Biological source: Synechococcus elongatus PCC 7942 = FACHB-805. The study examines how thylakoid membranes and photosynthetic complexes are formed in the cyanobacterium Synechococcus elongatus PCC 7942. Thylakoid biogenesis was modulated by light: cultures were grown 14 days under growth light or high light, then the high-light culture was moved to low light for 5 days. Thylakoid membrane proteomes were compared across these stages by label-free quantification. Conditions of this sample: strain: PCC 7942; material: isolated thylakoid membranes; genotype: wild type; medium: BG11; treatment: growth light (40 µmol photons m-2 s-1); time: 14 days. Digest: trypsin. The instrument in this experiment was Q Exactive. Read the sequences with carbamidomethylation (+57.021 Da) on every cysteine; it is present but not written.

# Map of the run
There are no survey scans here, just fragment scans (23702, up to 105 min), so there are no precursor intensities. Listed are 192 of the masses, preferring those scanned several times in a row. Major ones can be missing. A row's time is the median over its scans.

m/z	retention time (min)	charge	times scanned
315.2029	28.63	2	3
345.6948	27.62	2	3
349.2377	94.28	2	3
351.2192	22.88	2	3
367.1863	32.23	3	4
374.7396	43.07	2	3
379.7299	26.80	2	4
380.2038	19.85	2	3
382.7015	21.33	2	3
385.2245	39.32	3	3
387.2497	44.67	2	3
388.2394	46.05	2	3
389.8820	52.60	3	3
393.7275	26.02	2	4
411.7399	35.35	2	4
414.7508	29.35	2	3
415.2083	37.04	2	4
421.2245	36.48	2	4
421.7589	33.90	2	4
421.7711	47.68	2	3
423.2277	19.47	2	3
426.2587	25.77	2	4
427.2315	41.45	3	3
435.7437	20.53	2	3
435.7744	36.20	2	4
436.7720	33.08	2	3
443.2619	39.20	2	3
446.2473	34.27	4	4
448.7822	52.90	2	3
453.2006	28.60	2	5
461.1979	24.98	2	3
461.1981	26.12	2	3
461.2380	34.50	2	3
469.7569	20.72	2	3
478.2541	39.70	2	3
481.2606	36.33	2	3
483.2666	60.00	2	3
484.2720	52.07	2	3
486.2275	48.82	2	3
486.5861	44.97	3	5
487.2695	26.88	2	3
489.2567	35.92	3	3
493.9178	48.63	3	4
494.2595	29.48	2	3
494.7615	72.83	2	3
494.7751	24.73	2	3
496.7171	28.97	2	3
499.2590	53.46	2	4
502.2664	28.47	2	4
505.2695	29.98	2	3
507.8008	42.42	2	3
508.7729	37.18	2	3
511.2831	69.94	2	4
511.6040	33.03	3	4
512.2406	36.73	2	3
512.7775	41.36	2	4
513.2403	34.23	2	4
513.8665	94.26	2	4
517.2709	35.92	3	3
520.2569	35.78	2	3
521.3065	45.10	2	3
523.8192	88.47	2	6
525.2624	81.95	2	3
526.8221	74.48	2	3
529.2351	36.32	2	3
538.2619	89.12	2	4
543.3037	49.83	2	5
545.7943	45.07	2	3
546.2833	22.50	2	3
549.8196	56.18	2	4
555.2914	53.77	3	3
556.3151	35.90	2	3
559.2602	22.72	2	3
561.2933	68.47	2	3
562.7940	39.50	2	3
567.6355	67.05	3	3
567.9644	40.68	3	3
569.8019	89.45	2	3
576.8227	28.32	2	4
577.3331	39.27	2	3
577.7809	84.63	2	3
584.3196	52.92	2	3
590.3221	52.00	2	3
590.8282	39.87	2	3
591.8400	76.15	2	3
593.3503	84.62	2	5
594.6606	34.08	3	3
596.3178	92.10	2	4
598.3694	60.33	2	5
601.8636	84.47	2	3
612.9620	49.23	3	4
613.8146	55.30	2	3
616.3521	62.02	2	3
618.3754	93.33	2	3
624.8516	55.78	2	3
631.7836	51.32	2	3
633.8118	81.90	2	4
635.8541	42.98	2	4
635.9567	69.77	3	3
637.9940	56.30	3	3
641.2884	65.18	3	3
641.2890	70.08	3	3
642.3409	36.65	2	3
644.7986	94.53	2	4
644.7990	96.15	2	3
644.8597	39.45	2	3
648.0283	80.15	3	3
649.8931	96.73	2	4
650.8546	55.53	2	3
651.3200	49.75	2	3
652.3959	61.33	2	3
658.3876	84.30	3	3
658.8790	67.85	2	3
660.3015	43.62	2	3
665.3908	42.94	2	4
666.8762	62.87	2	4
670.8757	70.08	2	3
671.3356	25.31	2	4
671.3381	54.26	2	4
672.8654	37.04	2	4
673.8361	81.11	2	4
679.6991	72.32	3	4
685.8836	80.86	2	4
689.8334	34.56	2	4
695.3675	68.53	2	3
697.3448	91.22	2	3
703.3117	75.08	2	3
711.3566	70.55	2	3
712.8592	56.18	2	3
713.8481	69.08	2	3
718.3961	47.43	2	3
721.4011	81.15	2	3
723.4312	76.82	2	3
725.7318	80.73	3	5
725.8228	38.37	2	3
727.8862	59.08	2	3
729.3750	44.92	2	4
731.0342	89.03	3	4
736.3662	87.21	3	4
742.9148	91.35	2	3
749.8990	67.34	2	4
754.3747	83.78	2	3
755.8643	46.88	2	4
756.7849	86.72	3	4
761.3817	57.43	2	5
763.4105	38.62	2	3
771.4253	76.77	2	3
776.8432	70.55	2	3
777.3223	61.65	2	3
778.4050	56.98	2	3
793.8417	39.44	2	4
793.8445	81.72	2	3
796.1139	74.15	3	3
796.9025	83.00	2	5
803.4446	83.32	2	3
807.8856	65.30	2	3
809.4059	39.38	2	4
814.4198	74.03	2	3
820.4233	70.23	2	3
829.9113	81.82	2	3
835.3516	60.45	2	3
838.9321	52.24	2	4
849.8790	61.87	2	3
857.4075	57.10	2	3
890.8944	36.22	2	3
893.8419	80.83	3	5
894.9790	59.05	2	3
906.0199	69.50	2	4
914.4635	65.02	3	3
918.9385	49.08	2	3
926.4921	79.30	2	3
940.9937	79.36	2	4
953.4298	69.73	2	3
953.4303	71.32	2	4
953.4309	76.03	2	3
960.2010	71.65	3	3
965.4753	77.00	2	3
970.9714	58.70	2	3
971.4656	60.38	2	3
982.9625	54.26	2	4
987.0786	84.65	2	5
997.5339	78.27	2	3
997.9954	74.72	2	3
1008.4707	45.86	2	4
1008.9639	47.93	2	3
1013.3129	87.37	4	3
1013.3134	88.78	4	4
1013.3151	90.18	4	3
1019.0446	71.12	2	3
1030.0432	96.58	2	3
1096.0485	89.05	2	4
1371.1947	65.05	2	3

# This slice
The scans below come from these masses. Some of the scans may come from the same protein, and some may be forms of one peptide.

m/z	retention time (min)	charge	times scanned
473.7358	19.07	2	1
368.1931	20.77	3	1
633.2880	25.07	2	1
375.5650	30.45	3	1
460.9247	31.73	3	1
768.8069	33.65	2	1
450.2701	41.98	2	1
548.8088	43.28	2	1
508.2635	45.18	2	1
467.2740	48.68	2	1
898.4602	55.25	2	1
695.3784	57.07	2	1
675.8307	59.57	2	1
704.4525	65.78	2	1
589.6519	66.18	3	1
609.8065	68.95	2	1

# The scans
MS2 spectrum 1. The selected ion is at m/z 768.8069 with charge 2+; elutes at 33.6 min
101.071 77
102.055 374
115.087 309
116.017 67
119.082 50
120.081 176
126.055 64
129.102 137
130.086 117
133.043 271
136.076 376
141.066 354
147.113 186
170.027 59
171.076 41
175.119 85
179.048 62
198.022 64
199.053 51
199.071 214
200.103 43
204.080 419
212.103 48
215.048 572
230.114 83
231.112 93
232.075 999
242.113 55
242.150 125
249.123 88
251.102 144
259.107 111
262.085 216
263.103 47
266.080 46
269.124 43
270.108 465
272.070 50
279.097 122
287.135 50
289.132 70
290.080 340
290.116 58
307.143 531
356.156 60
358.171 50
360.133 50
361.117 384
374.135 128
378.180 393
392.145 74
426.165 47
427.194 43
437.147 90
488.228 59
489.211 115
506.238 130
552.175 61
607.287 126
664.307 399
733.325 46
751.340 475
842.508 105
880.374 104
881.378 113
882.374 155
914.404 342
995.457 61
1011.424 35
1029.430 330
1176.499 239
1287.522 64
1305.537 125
Peak identities:
- 147.113: y1
- 307.143: y2
- 378.180: y3
- 506.238: y4
- 607.287: y5
- 664.307: y6
- 751.340: y7
- 914.404: y8
- 1029.430: y9
- 1176.499: y10
- 1305.537: y11
- 232.075: b2
- 361.117: b3
- 129.102: y1-H2O
- 130.086: y1-NH3
- 289.132: y2-H2O
- 290.116: y2-NH3
- 488.228: y4-H2O
- 489.211: y4-NH3
- 733.325: y7-H2O
- 1011.424: y9-H2O
- 1287.522: y11-H2O
- 204.080: a2
- 200.103: int QA
- 212.103: int TQ-H2O
- 230.114: int TQ
- 251.102: int YS
- 262.085: int CE-CO
- 263.103: int FD
- 269.124: int GTQ-H2O
- 272.070: int CE-H2O
- 279.097: int DY
- 287.135: int GTQ
- 290.080: int CE
- 358.171: int GTQA
- 360.133: int QAC
- 374.135: int EFD-H2O
- 392.145: int EFD
- 426.165: int FDY
- 437.147: int CEF
- 552.175: int CEFD
- 101.071: immonium Q
- 102.055: immonium E
- 120.081: immonium F
- 133.043: immonium C(cam)
- 136.076: immonium Y
Sequence: ACEFDYSGTQACK
Confidence: near certain
Source protein: Carbamoyl phosphate synthase large chain (carB, Q31QC6)

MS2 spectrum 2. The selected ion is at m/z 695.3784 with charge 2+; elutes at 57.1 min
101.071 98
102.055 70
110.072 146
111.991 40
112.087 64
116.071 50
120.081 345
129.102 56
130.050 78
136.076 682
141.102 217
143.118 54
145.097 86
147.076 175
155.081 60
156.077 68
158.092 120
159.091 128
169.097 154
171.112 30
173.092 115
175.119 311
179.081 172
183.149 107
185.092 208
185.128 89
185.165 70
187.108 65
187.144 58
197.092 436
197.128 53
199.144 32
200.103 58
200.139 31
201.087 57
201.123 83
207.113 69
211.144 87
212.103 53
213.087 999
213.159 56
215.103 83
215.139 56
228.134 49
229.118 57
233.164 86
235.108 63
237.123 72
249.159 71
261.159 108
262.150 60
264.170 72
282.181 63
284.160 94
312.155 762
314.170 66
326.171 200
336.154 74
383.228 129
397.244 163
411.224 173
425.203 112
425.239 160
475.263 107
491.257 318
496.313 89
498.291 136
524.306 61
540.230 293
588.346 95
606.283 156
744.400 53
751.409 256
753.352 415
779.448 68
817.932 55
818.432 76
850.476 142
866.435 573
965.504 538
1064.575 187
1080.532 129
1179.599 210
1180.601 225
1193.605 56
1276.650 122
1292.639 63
Peak identities:
- 175.119: y1
- 262.150: y2
- 491.257: y4
- 606.283: y5
- 753.352: y6
- 866.435: y7
- 965.504: y8
- 1064.575: y9
- 1179.599: y10
- 1276.650: y11
- 211.144: b2
- 326.171: b3
- 425.239: b4
- 524.306: b5
- 158.092: y1-NH3
- 183.149: a2
- 397.244: a4
- 496.313: a5
- 312.155: int PDV
- 314.170: int DVV
- 411.224: int PDVV
- 101.071: immonium Q
- 112.087: immonium R-NH3
- 120.081: immonium F
- 1180.601: y10 isotope
Sequence: IPDVVLFDQTSR
Confidence: very likely
Source protein: DevC (devC, Q8KPS7)

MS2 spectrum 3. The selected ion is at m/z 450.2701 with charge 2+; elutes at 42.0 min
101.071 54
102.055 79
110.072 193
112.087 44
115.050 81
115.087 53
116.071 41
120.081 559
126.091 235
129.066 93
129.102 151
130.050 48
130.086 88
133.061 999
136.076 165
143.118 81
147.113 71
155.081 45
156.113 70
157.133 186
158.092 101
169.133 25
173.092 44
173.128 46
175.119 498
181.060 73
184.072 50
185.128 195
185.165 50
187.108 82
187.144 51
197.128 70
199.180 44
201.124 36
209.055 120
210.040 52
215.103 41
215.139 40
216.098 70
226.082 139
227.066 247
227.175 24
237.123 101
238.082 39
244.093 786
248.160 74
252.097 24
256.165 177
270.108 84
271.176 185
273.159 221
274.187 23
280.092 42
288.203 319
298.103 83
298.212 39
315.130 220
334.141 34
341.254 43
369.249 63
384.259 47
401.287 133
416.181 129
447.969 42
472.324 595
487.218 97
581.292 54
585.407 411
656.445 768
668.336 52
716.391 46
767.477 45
Peak identities:
- 175.119: y1
- 288.203: y2
- 401.287: y3
- 472.324: y4
- 585.407: y5
- 656.445: y6
- 244.093: b2
- 315.130: b3
- 158.092: y1-NH3
- 271.176: y2-NH3
- 384.259: y3-NH3
- 767.477: y7-NH3
- 226.082: b2-H2O
- 227.066: b2-NH3
- 298.103: b3-NH3
- 216.098: a2
- 157.133: int AI-CO
- 185.128: int AI
- 199.180: int II-CO
- 227.175: int II
- 256.165: int AIA
- 298.212: int IAI
- 369.249: int AIAI
- 101.071: immonium Q
- 112.087: immonium R-NH3
Sequence: DQAIAIIR
Confidence: near certain
Source protein: Carbamoyl phosphate synthase large chain (carB, Q31QC6)

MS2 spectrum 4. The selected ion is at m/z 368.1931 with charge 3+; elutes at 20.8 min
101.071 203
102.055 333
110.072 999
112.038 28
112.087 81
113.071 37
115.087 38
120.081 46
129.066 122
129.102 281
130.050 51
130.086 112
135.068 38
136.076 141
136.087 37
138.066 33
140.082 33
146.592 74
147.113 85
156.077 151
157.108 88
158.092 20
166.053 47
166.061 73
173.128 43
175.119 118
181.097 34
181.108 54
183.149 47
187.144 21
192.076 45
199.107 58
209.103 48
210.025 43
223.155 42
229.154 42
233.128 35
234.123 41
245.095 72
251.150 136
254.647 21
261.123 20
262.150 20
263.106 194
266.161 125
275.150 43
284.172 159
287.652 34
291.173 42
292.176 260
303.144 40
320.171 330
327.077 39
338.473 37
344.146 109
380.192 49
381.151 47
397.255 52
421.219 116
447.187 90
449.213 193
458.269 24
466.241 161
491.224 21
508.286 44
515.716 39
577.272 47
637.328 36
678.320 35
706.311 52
Peak identities:
- 147.113: y1
- 284.172: y2
- 397.255: y3
- 320.171: b2
- 449.213: b3
- 577.272: b4
- 706.311: b5
- 129.102: y1-H2O
- 130.086: y1-NH3
- 266.161: y2-H2O
- 508.286: y4-H2O
- 254.647: y4-H2O 2+
- 637.328: y5-NH3
- 303.144: b2-NH3
- 292.176: a2
- 421.219: a3
- 678.320: a5
- 223.155: int LH-CO
- 251.150: int LH
- 380.192: int ELH
- 101.071: immonium Q
- 102.055: immonium E
- 110.072: immonium H
- 112.087: immonium R-NH3
- 136.076: immonium Y
Sequence: RYEQELHK
Confidence: near certain
Source protein: CBS (SEM0025, Q8GJL5)

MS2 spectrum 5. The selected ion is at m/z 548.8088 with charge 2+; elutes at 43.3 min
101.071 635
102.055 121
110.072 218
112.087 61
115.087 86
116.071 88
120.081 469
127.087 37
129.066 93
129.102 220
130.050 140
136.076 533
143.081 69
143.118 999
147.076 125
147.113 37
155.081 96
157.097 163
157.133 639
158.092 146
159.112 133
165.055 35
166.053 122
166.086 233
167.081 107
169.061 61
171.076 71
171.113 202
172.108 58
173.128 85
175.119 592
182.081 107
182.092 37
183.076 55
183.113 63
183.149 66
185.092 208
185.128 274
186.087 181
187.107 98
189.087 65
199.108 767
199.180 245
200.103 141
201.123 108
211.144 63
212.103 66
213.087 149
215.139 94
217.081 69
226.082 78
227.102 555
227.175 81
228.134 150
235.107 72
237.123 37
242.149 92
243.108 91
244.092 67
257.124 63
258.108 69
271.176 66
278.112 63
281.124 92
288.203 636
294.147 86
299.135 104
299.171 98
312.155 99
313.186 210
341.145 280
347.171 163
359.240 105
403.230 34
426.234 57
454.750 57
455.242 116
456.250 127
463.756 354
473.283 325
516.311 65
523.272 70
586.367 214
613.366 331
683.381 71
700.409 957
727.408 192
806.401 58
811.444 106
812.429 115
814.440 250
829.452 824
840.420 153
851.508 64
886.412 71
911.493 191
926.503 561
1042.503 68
Peak identities:
- 175.119: y1
- 288.203: y2
- 359.240: y3
- 473.283: y4
- 586.367: y5
- 700.409: y6
- 829.452: y7
- 926.503: y8
- 463.756: y8 2+
- 171.113: b2
- 158.092: y1-NH3
- 271.176: y2-NH3
- 683.381: y6-NH3
- 811.444: y7-H2O
- 812.429: y7-NH3
- 454.750: y8-H2O 2+
- 455.242: y8-NH3 2+
- 143.118: a2
- 299.171: int LNA
- 341.145: int PEN
- 102.055: immonium E
- 112.087: immonium R-NH3
Sequence: GLPENLNAIR
Confidence: near certain
Source protein: DevC (devC, Q8KPS7)

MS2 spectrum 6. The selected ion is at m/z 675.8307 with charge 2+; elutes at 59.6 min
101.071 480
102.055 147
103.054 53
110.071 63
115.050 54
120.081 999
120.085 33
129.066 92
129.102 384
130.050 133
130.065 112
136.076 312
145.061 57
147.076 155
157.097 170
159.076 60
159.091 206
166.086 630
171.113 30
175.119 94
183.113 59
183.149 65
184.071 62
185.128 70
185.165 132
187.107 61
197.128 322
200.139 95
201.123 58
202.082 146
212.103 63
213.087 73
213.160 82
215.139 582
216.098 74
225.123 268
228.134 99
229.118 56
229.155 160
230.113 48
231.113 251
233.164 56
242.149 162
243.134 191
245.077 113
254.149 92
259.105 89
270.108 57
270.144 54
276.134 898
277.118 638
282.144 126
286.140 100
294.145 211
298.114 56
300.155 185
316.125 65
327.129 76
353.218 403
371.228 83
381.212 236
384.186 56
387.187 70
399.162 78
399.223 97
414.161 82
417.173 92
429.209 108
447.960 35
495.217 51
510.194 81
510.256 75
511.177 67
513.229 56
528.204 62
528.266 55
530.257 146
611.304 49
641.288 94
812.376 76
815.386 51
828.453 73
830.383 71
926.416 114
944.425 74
Peak identities:
- 166.086: y1
- 294.145: y2
- 243.134: b2
- 300.155: b3
- 399.223: b4
- 528.266: b5
- 830.383: b9
- 944.425: b10
- 276.134: y2-H2O
- 277.118: y2-NH3
- 225.123: b2-H2O
- 282.144: b3-H2O
- 381.212: b4-H2O
- 510.256: b5-H2O
- 611.304: b6-H2O
- 812.376: b9-H2O
- 926.416: b10-H2O
- 102.055: a1
- 215.139: a2
- 371.228: a4
- 184.071: int GGS-H2O
- 202.082: int GGS
- 216.098: int TGG
- 259.105: int GSN
- 286.140: int GVE
- 316.125: int GGSN
- 387.187: int GVET
- 101.071: immonium Q
- 120.081: immonium F
Sequence: EIGVETGGSNIQF
Confidence: near certain
Source protein: Carbamoyl phosphate synthase large chain (carB, Q31QC6)

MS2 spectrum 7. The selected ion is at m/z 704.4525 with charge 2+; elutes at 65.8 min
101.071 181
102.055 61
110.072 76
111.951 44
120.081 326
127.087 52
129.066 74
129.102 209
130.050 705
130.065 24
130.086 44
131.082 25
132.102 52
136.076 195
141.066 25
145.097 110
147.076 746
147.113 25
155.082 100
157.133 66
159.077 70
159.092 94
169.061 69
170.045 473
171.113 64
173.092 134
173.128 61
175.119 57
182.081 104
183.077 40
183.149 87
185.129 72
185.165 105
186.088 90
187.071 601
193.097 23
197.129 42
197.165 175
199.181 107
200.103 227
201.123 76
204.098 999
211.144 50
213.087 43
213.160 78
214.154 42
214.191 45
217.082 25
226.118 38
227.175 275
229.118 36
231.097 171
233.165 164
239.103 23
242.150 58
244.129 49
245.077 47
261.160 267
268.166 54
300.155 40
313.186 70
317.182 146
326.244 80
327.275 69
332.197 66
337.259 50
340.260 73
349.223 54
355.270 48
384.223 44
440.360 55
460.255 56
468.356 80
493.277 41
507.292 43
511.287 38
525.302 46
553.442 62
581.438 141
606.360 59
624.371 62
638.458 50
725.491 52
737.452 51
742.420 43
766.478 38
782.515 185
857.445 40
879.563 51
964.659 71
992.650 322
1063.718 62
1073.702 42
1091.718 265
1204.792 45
Peak identities:
- 147.076: y1
- 204.098: y2
- 317.182: y3
- 355.270: b3
- 468.356: b4
- 581.438: b5
- 638.458: b6
- 725.491: b7
- 782.515: b8
- 879.563: b9
- 992.650: b10
- 1091.718: b11
- 1204.792: b12
- 129.066: y1-H2O
- 130.050: y1-NH3
- 186.088: y2-H2O
- 187.071: y2-NH3
- 300.155: y3-NH3
- 337.259: b3-H2O
- 1073.702: b11-H2O
- 214.191: a2
- 327.275: a3
- 440.360: a4
- 553.442: a5
- 964.659: a10
- 1063.718: a11
- 127.087: int GP-CO
- 155.082: int GP
- 171.113: int LG
- 183.149: int PI-CO
- 185.165: int IV-CO
- 199.181: int IL-CO
- 211.144: int PI
- 213.160: int IV
- 227.175: int IL
- 268.166: int GPI
- 326.244: int IVI
- 340.260: int ILL
- 101.071: immonium Q
Sequence: KILLLGSGPIVIGQ
Confidence: near certain
Source protein: Carbamoyl phosphate synthase large chain (carB, Q31QC6)

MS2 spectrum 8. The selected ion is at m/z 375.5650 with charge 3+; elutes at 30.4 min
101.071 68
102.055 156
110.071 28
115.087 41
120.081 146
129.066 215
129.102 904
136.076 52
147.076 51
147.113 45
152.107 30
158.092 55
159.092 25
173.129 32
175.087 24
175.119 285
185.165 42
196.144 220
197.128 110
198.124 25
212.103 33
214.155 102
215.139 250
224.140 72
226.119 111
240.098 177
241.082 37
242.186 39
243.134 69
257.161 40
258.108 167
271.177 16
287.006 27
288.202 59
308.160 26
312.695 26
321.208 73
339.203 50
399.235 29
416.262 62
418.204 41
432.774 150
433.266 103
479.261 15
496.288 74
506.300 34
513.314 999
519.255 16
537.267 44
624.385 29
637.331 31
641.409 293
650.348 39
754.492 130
Peak identities:
- 175.119: y1
- 288.202: y2
- 416.262: y3
- 513.314: y4
- 257.161: y4 2+
- 641.409: y5
- 321.208: y5 2+
- 754.492: y6
- 506.300: y8 2+
- 243.134: b2
- 158.092: y1-NH3
- 271.177: y2-NH3
- 399.235: y3-NH3
- 496.288: y4-NH3
- 624.385: y5-NH3
- 312.695: y5-NH3 2+
- 433.266: y7-NH3 2+
- 215.139: a2
- 198.124: int PQ-CO
- 226.119: int PQ
- 240.098: int EQ-H2O
- 242.186: int IK
- 258.108: int EQ
- 339.203: int PQL
- 101.071: immonium Q
- 102.055: immonium E
Sequence: LEQIKPQLR
Confidence: near certain
Source protein: Carbamoyl phosphate synthase large chain (carB, Q31QC6)

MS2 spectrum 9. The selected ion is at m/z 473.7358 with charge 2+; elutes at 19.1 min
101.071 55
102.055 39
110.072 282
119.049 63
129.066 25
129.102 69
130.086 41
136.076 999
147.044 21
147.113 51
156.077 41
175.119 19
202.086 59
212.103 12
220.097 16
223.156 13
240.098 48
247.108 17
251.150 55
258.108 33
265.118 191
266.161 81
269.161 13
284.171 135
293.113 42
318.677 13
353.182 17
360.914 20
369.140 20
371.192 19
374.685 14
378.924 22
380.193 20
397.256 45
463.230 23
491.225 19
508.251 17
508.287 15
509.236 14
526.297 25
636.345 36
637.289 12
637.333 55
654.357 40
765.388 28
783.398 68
Relative to scan 4, this peptide measures about 156.10 Da lighter. The peaks in common include scan 4's y1, y2 and y3. Moved by the same mass: scan 4's b3 to 293.113 (b2 here).
Peak identities:
- 147.113: y1
- 284.171: y2
- 397.256: y3
- 526.297: y4
- 654.357: y5
- 783.398: y6
- 293.113: b2
- 129.102: y1-H2O
- 130.086: y1-NH3
- 266.161: y2-H2O
- 508.287: y4-H2O
- 636.345: y5-H2O
- 637.333: y5-NH3
- 318.677: y5-H2O 2+
- 765.388: y6-H2O
- 265.118: a2
- 223.156: int LH-CO
- 240.098: int EQ-H2O
- 251.150: int LH
- 258.108: int EQ
- 353.182: int QEL-H2O
- 371.192: int QEL
- 380.193: int ELH
- 508.251: int QELH
- 101.071: immonium Q
- 102.055: immonium E
- 110.072: immonium H
- 136.076: immonium Y
Sequence: YEQELHK
Confidence: near certain
Source protein: CBS (SEM0025, Q8GJL5)

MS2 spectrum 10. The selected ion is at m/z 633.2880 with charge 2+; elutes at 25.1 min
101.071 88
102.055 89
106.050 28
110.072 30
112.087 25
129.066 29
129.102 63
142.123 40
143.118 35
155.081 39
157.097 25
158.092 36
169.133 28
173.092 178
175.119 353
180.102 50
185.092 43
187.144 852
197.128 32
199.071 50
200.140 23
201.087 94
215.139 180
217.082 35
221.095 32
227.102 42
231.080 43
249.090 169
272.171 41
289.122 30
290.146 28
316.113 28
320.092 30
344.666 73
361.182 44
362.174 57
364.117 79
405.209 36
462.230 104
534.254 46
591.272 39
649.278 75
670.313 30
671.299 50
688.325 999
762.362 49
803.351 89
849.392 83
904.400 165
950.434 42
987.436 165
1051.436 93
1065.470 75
Peak identities:
- 175.119: y1
- 290.146: y2
- 361.182: y3
- 462.230: y4
- 591.272: y5
- 688.325: y6
- 344.666: y6 2+
- 803.351: y7
- 904.400: y8
- 1051.436: y9
- 215.139: b2
- 362.174: b3
- 158.092: y1-NH3
- 670.313: y6-H2O
- 671.299: y6-NH3
- 987.436: y9-CH4SO
- 197.128: b2-H2O
- 187.144: a2
- 155.081: int TA-H2O
- 173.092: int TA
- 199.071: int TD-H2O
- 217.082: int TD
- 221.095: int M(ox)T-CO
- 227.102: int PE
- 231.080: int M(ox)T-H2O
- 249.090: int M(ox)T
- 364.117: int M(ox)TD
- 102.055: immonium E
- 112.087: immonium R-NH3
Sequence: TIM(ox)TDPETADR
Confidence: near certain
Source protein: Carbamoyl phosphate synthase large chain (carB, Q31QC6)

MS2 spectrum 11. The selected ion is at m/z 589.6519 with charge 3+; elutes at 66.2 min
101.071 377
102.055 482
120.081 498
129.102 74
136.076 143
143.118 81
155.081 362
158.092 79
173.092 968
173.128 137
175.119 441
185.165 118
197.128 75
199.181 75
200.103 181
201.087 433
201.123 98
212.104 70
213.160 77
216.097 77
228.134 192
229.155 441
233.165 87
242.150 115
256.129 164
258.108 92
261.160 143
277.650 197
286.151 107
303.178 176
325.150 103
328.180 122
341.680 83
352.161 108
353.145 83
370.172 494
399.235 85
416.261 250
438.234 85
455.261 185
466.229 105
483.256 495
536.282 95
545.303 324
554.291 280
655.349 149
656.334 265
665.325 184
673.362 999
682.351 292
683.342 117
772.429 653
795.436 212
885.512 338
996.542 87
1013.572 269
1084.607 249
Peak identities:
- 175.119: y1
- 303.178: y2
- 416.261: y3
- 545.303: y4
- 673.362: y5
- 772.429: y6
- 885.512: y7
- 1013.572: y8
- 1084.607: y9
- 201.087: b2
- 158.092: y1-NH3
- 286.151: y2-NH3
- 399.235: y3-NH3
- 655.349: y5-H2O
- 656.334: y5-NH3
- 328.180: y5-H2O 2+
- 996.542: y8-NH3
- 665.325: b7-H2O
- 173.092: a2
- 155.081: int PG
- 185.165: int LV-CO
- 200.103: int AQ
- 213.160: int LV
- 216.097: int TN
- 228.134: int NI
- 242.150: int QL
- 256.129: int PGT
- 258.108: int QE
- 370.172: int PGTN
- 483.256: int PGTNI
- 554.291: int PGTNIA
- 101.071: immonium Q
- 102.055: immonium E
Sequence: AEPGTNIAQLVQELQR
Confidence: near certain
Source protein: DevC (devC, Q8KPS7)

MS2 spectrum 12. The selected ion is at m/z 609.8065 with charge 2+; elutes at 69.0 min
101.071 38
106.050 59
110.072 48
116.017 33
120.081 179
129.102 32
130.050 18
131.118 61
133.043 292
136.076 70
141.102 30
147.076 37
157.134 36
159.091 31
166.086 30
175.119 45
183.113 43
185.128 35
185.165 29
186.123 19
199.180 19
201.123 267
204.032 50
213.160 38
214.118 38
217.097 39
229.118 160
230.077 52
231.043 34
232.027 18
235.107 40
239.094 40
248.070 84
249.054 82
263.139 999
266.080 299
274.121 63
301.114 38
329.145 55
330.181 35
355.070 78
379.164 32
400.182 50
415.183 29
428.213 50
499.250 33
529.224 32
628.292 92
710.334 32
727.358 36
Peak identities:
- 106.050: y1
- 266.080: y2
- 379.164: y3
- 229.118: b2
- 415.183: b4
- 529.224: b5
- 628.292: b6
- 727.358: b7
- 248.070: y2-H2O
- 710.334: b7-NH3
- 201.123: a2
- 301.114: int ADN
- 329.145: int DNV
- 400.182: int ADNV
- 428.213: int DNVV
- 133.043: immonium C(cam)
Sequence: DLADNVVIICS
Confidence: near certain
Source protein: Carbamoyl phosphate synthase large chain (carB, Q31QC6)

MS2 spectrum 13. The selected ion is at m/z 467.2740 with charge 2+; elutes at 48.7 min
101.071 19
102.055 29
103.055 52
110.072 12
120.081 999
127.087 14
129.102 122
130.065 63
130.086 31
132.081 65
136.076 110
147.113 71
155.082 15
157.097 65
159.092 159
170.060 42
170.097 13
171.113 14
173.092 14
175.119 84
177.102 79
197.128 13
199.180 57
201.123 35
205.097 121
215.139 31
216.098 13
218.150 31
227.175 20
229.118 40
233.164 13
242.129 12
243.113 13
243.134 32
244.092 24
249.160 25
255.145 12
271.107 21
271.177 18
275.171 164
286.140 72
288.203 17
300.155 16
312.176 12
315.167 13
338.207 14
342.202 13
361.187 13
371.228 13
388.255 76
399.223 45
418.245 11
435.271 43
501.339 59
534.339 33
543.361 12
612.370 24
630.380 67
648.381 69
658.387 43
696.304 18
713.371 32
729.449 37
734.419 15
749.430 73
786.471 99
Peak identities:
- 147.113: y1
- 218.150: y2
- 275.171: y3
- 388.255: y4
- 501.339: y5
- 630.380: y6
- 729.449: y7
- 786.471: y8
- 205.097: b2
- 129.102: y1-H2O
- 130.086: y1-NH3
- 201.123: y2-NH3
- 371.228: y4-NH3
- 612.370: y6-H2O
- 177.102: a2
- 157.097: int GV
- 171.113: int IG
- 199.180: int LI-CO
- 215.139: int EL-CO
- 227.175: int LI
- 229.118: int VE
- 243.134: int EL
- 286.140: int GVE
- 342.202: int VEL
- 399.223: int GVEL
- 102.055: immonium E
- 120.081: immonium F
Sequence: FGVELIGAK
Confidence: near certain
Source protein: Carbamoyl phosphate synthase large chain (carB, Q31QC6)

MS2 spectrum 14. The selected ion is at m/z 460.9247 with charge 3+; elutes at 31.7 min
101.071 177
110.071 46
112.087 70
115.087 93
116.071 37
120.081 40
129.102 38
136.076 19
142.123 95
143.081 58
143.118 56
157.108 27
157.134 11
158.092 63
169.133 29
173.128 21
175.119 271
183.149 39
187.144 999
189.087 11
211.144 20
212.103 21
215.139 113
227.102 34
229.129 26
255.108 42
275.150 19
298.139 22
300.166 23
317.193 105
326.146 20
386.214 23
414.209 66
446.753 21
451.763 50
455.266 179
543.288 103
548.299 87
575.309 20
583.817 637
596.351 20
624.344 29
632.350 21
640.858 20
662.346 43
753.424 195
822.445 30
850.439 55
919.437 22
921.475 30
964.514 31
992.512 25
Peak identities:
- 175.119: y1
- 317.193: y3
- 543.288: y5
- 753.424: y7
- 455.266: y8 2+
- 548.299: y10 2+
- 583.817: y11 2+
- 215.139: b2
- 157.108: y1-H2O
- 158.092: y1-NH3
- 229.129: y2-NH3
- 300.166: y3-NH3
- 446.753: y8-NH3 2+
- 575.309: y11-NH3 2+
- 187.144: a2
- 115.087: int AA-CO
- 143.081: int AA
- 183.149: int PL-CO
- 211.144: int PL
- 227.102: int PE
- 298.139: int PEA
- 414.209: int AADR
- 112.087: immonium R-NH3
Sequence: TIAADRPLPEAAR
Confidence: near certain
Source protein: CBS (SEM0025, Q8GJL5)

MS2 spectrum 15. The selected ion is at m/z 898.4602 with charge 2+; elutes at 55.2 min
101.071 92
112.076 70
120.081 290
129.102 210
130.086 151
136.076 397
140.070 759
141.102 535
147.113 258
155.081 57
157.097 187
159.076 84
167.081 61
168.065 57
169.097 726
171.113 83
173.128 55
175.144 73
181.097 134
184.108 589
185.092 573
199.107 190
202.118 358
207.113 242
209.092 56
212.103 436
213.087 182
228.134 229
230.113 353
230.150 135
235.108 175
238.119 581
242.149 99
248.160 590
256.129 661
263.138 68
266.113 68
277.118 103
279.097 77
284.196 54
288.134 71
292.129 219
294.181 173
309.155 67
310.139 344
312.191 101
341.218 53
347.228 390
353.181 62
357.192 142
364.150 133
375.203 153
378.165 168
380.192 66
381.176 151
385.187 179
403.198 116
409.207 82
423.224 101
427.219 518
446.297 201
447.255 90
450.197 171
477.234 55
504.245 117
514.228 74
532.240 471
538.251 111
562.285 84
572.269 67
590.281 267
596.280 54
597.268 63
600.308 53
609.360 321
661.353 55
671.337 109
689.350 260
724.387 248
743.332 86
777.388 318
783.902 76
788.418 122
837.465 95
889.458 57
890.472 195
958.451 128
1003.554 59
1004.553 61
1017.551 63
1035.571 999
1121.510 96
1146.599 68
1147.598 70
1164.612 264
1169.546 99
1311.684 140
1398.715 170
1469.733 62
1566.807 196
Peak identities:
- 147.113: y1
- 248.160: y2
- 347.228: y3
- 446.297: y4
- 609.360: y5
- 724.387: y6
- 837.465: y7
- 1035.571: y9
- 1164.612: y10
- 1311.684: y11
- 1398.715: y12
- 1566.807: y14
- 783.902: y14 2+
- 230.113: b2
- 129.102: y1-H2O
- 130.086: y1-NH3
- 230.150: y2-H2O
- 1146.599: y10-H2O
- 1147.598: y10-NH3
- 212.103: b2-H2O
- 213.087: b2-NH3
- 309.155: b3-H2O
- 310.139: b3-NH3
- 380.192: b4-H2O
- 381.176: b4-NH3
- 743.332: b7-H2O
- 1169.546: b11-H2O
- 101.071: a1
- 202.118: a2
- 889.458: prec-H2O 2+
- 238.119: int PAS-H2O
- 256.129: int PAS
- 294.181: int PTI-H2O
- 312.191: int PTI
- 364.150: int SFE
- 378.165: int DYV
- 403.198: int PASF
- 427.219: int PTID
- 477.234: int DYVV
- 532.240: int PASFE
- 590.281: int PTIDY
- 689.350: int PTIDYV
- 120.081: immonium F
- 136.076: immonium Y
Sequence: QTPASFEPTIDYVVTK
Confidence: near certain
Source protein: Carbamoyl phosphate synthase large chain (carB, Q31QC6)

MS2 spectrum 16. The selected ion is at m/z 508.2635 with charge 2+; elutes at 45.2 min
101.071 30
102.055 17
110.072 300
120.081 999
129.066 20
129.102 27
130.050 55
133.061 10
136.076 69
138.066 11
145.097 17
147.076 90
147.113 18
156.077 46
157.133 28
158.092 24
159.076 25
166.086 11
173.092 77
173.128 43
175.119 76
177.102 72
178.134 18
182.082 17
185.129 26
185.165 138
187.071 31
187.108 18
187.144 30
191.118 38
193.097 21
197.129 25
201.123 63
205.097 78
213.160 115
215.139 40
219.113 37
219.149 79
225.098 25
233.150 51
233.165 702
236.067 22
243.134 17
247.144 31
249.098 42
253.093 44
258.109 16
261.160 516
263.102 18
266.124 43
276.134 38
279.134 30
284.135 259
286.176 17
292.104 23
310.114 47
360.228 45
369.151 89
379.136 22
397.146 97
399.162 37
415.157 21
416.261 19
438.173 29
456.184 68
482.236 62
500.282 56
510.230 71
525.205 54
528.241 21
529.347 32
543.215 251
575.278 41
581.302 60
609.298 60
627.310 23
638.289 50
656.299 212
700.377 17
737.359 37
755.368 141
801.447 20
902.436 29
Peak identities:
- 147.076: y1
- 284.135: y2
- 399.162: y3
- 456.184: y4
- 543.215: y5
- 656.299: y6
- 755.368: y7
- 902.436: y8
- 261.160: b2
- 360.228: b3
- 129.066: y1-H2O
- 130.050: y1-NH3
- 266.124: y2-H2O
- 438.173: y4-H2O
- 525.205: y5-H2O
- 638.289: y6-H2O
- 737.359: y7-H2O
- 233.165: a2
- 173.128: int LS-CO
- 185.165: int VL-CO
- 201.123: int LS
- 213.160: int VL
- 219.149: int FV-CO
- 225.098: int DH-CO
- 247.144: int FV
- 253.093: int DH
- 310.114: int GDH
- 397.146: int SGDH
- 101.071: immonium Q
- 110.072: immonium H
- 120.081: immonium F
Sequence: LFVLSGDHQ
Confidence: near certain
Source protein: CBS (SEM0025, Q8GJL5)

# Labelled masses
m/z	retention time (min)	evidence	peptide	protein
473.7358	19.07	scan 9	YEQELHK	CBS (Q8GJL5)
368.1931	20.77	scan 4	RYEQELHK	CBS (Q8GJL5)
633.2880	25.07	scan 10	TIM(ox)TDPETADR	carB
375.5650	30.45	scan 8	LEQIKPQLR	carB
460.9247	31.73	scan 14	TIAADRPLPEAAR	CBS (Q8GJL5)
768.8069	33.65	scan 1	ACEFDYSGTQACK	carB
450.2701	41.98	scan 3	DQAIAIIR	carB
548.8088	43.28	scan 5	GLPENLNAIR	devC
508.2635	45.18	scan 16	LFVLSGDHQ	CBS (Q8GJL5)
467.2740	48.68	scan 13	FGVELIGAK	carB
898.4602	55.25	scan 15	QTPASFEPTIDYVVTK	carB
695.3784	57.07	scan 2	IPDVVLFDQTSR	devC
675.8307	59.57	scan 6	EIGVETGGSNIQF	carB
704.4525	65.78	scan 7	KILLLGSGPIVIGQ	carB
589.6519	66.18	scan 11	AEPGTNIAQLVQELQR	devC
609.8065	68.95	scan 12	DLADNVVIICS	carB

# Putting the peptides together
- Scans 1, 3, 6, 7, 8, 10, 12, 13 and 15: 9 peptides of Carbamoyl phosphate synthase large chain (carB, Q31QC6). These scans cover residues 9-35, 53-63, 111-119, 224-234, 267-287, 343-358 and 420-428 of its 1097 residues.
- Scans 2, 5 and 11: 3 peptides of DevC (devC, Q8KPS7). These scans cover residues 136-157 and 226-241 of its 392 residues.
- Scans 4, 9, 14 and 16: 4 peptides of CBS (SEM0025, Q8GJL5). These scans cover residues 83-90, 106-118 and 128-136 of its 154 residues.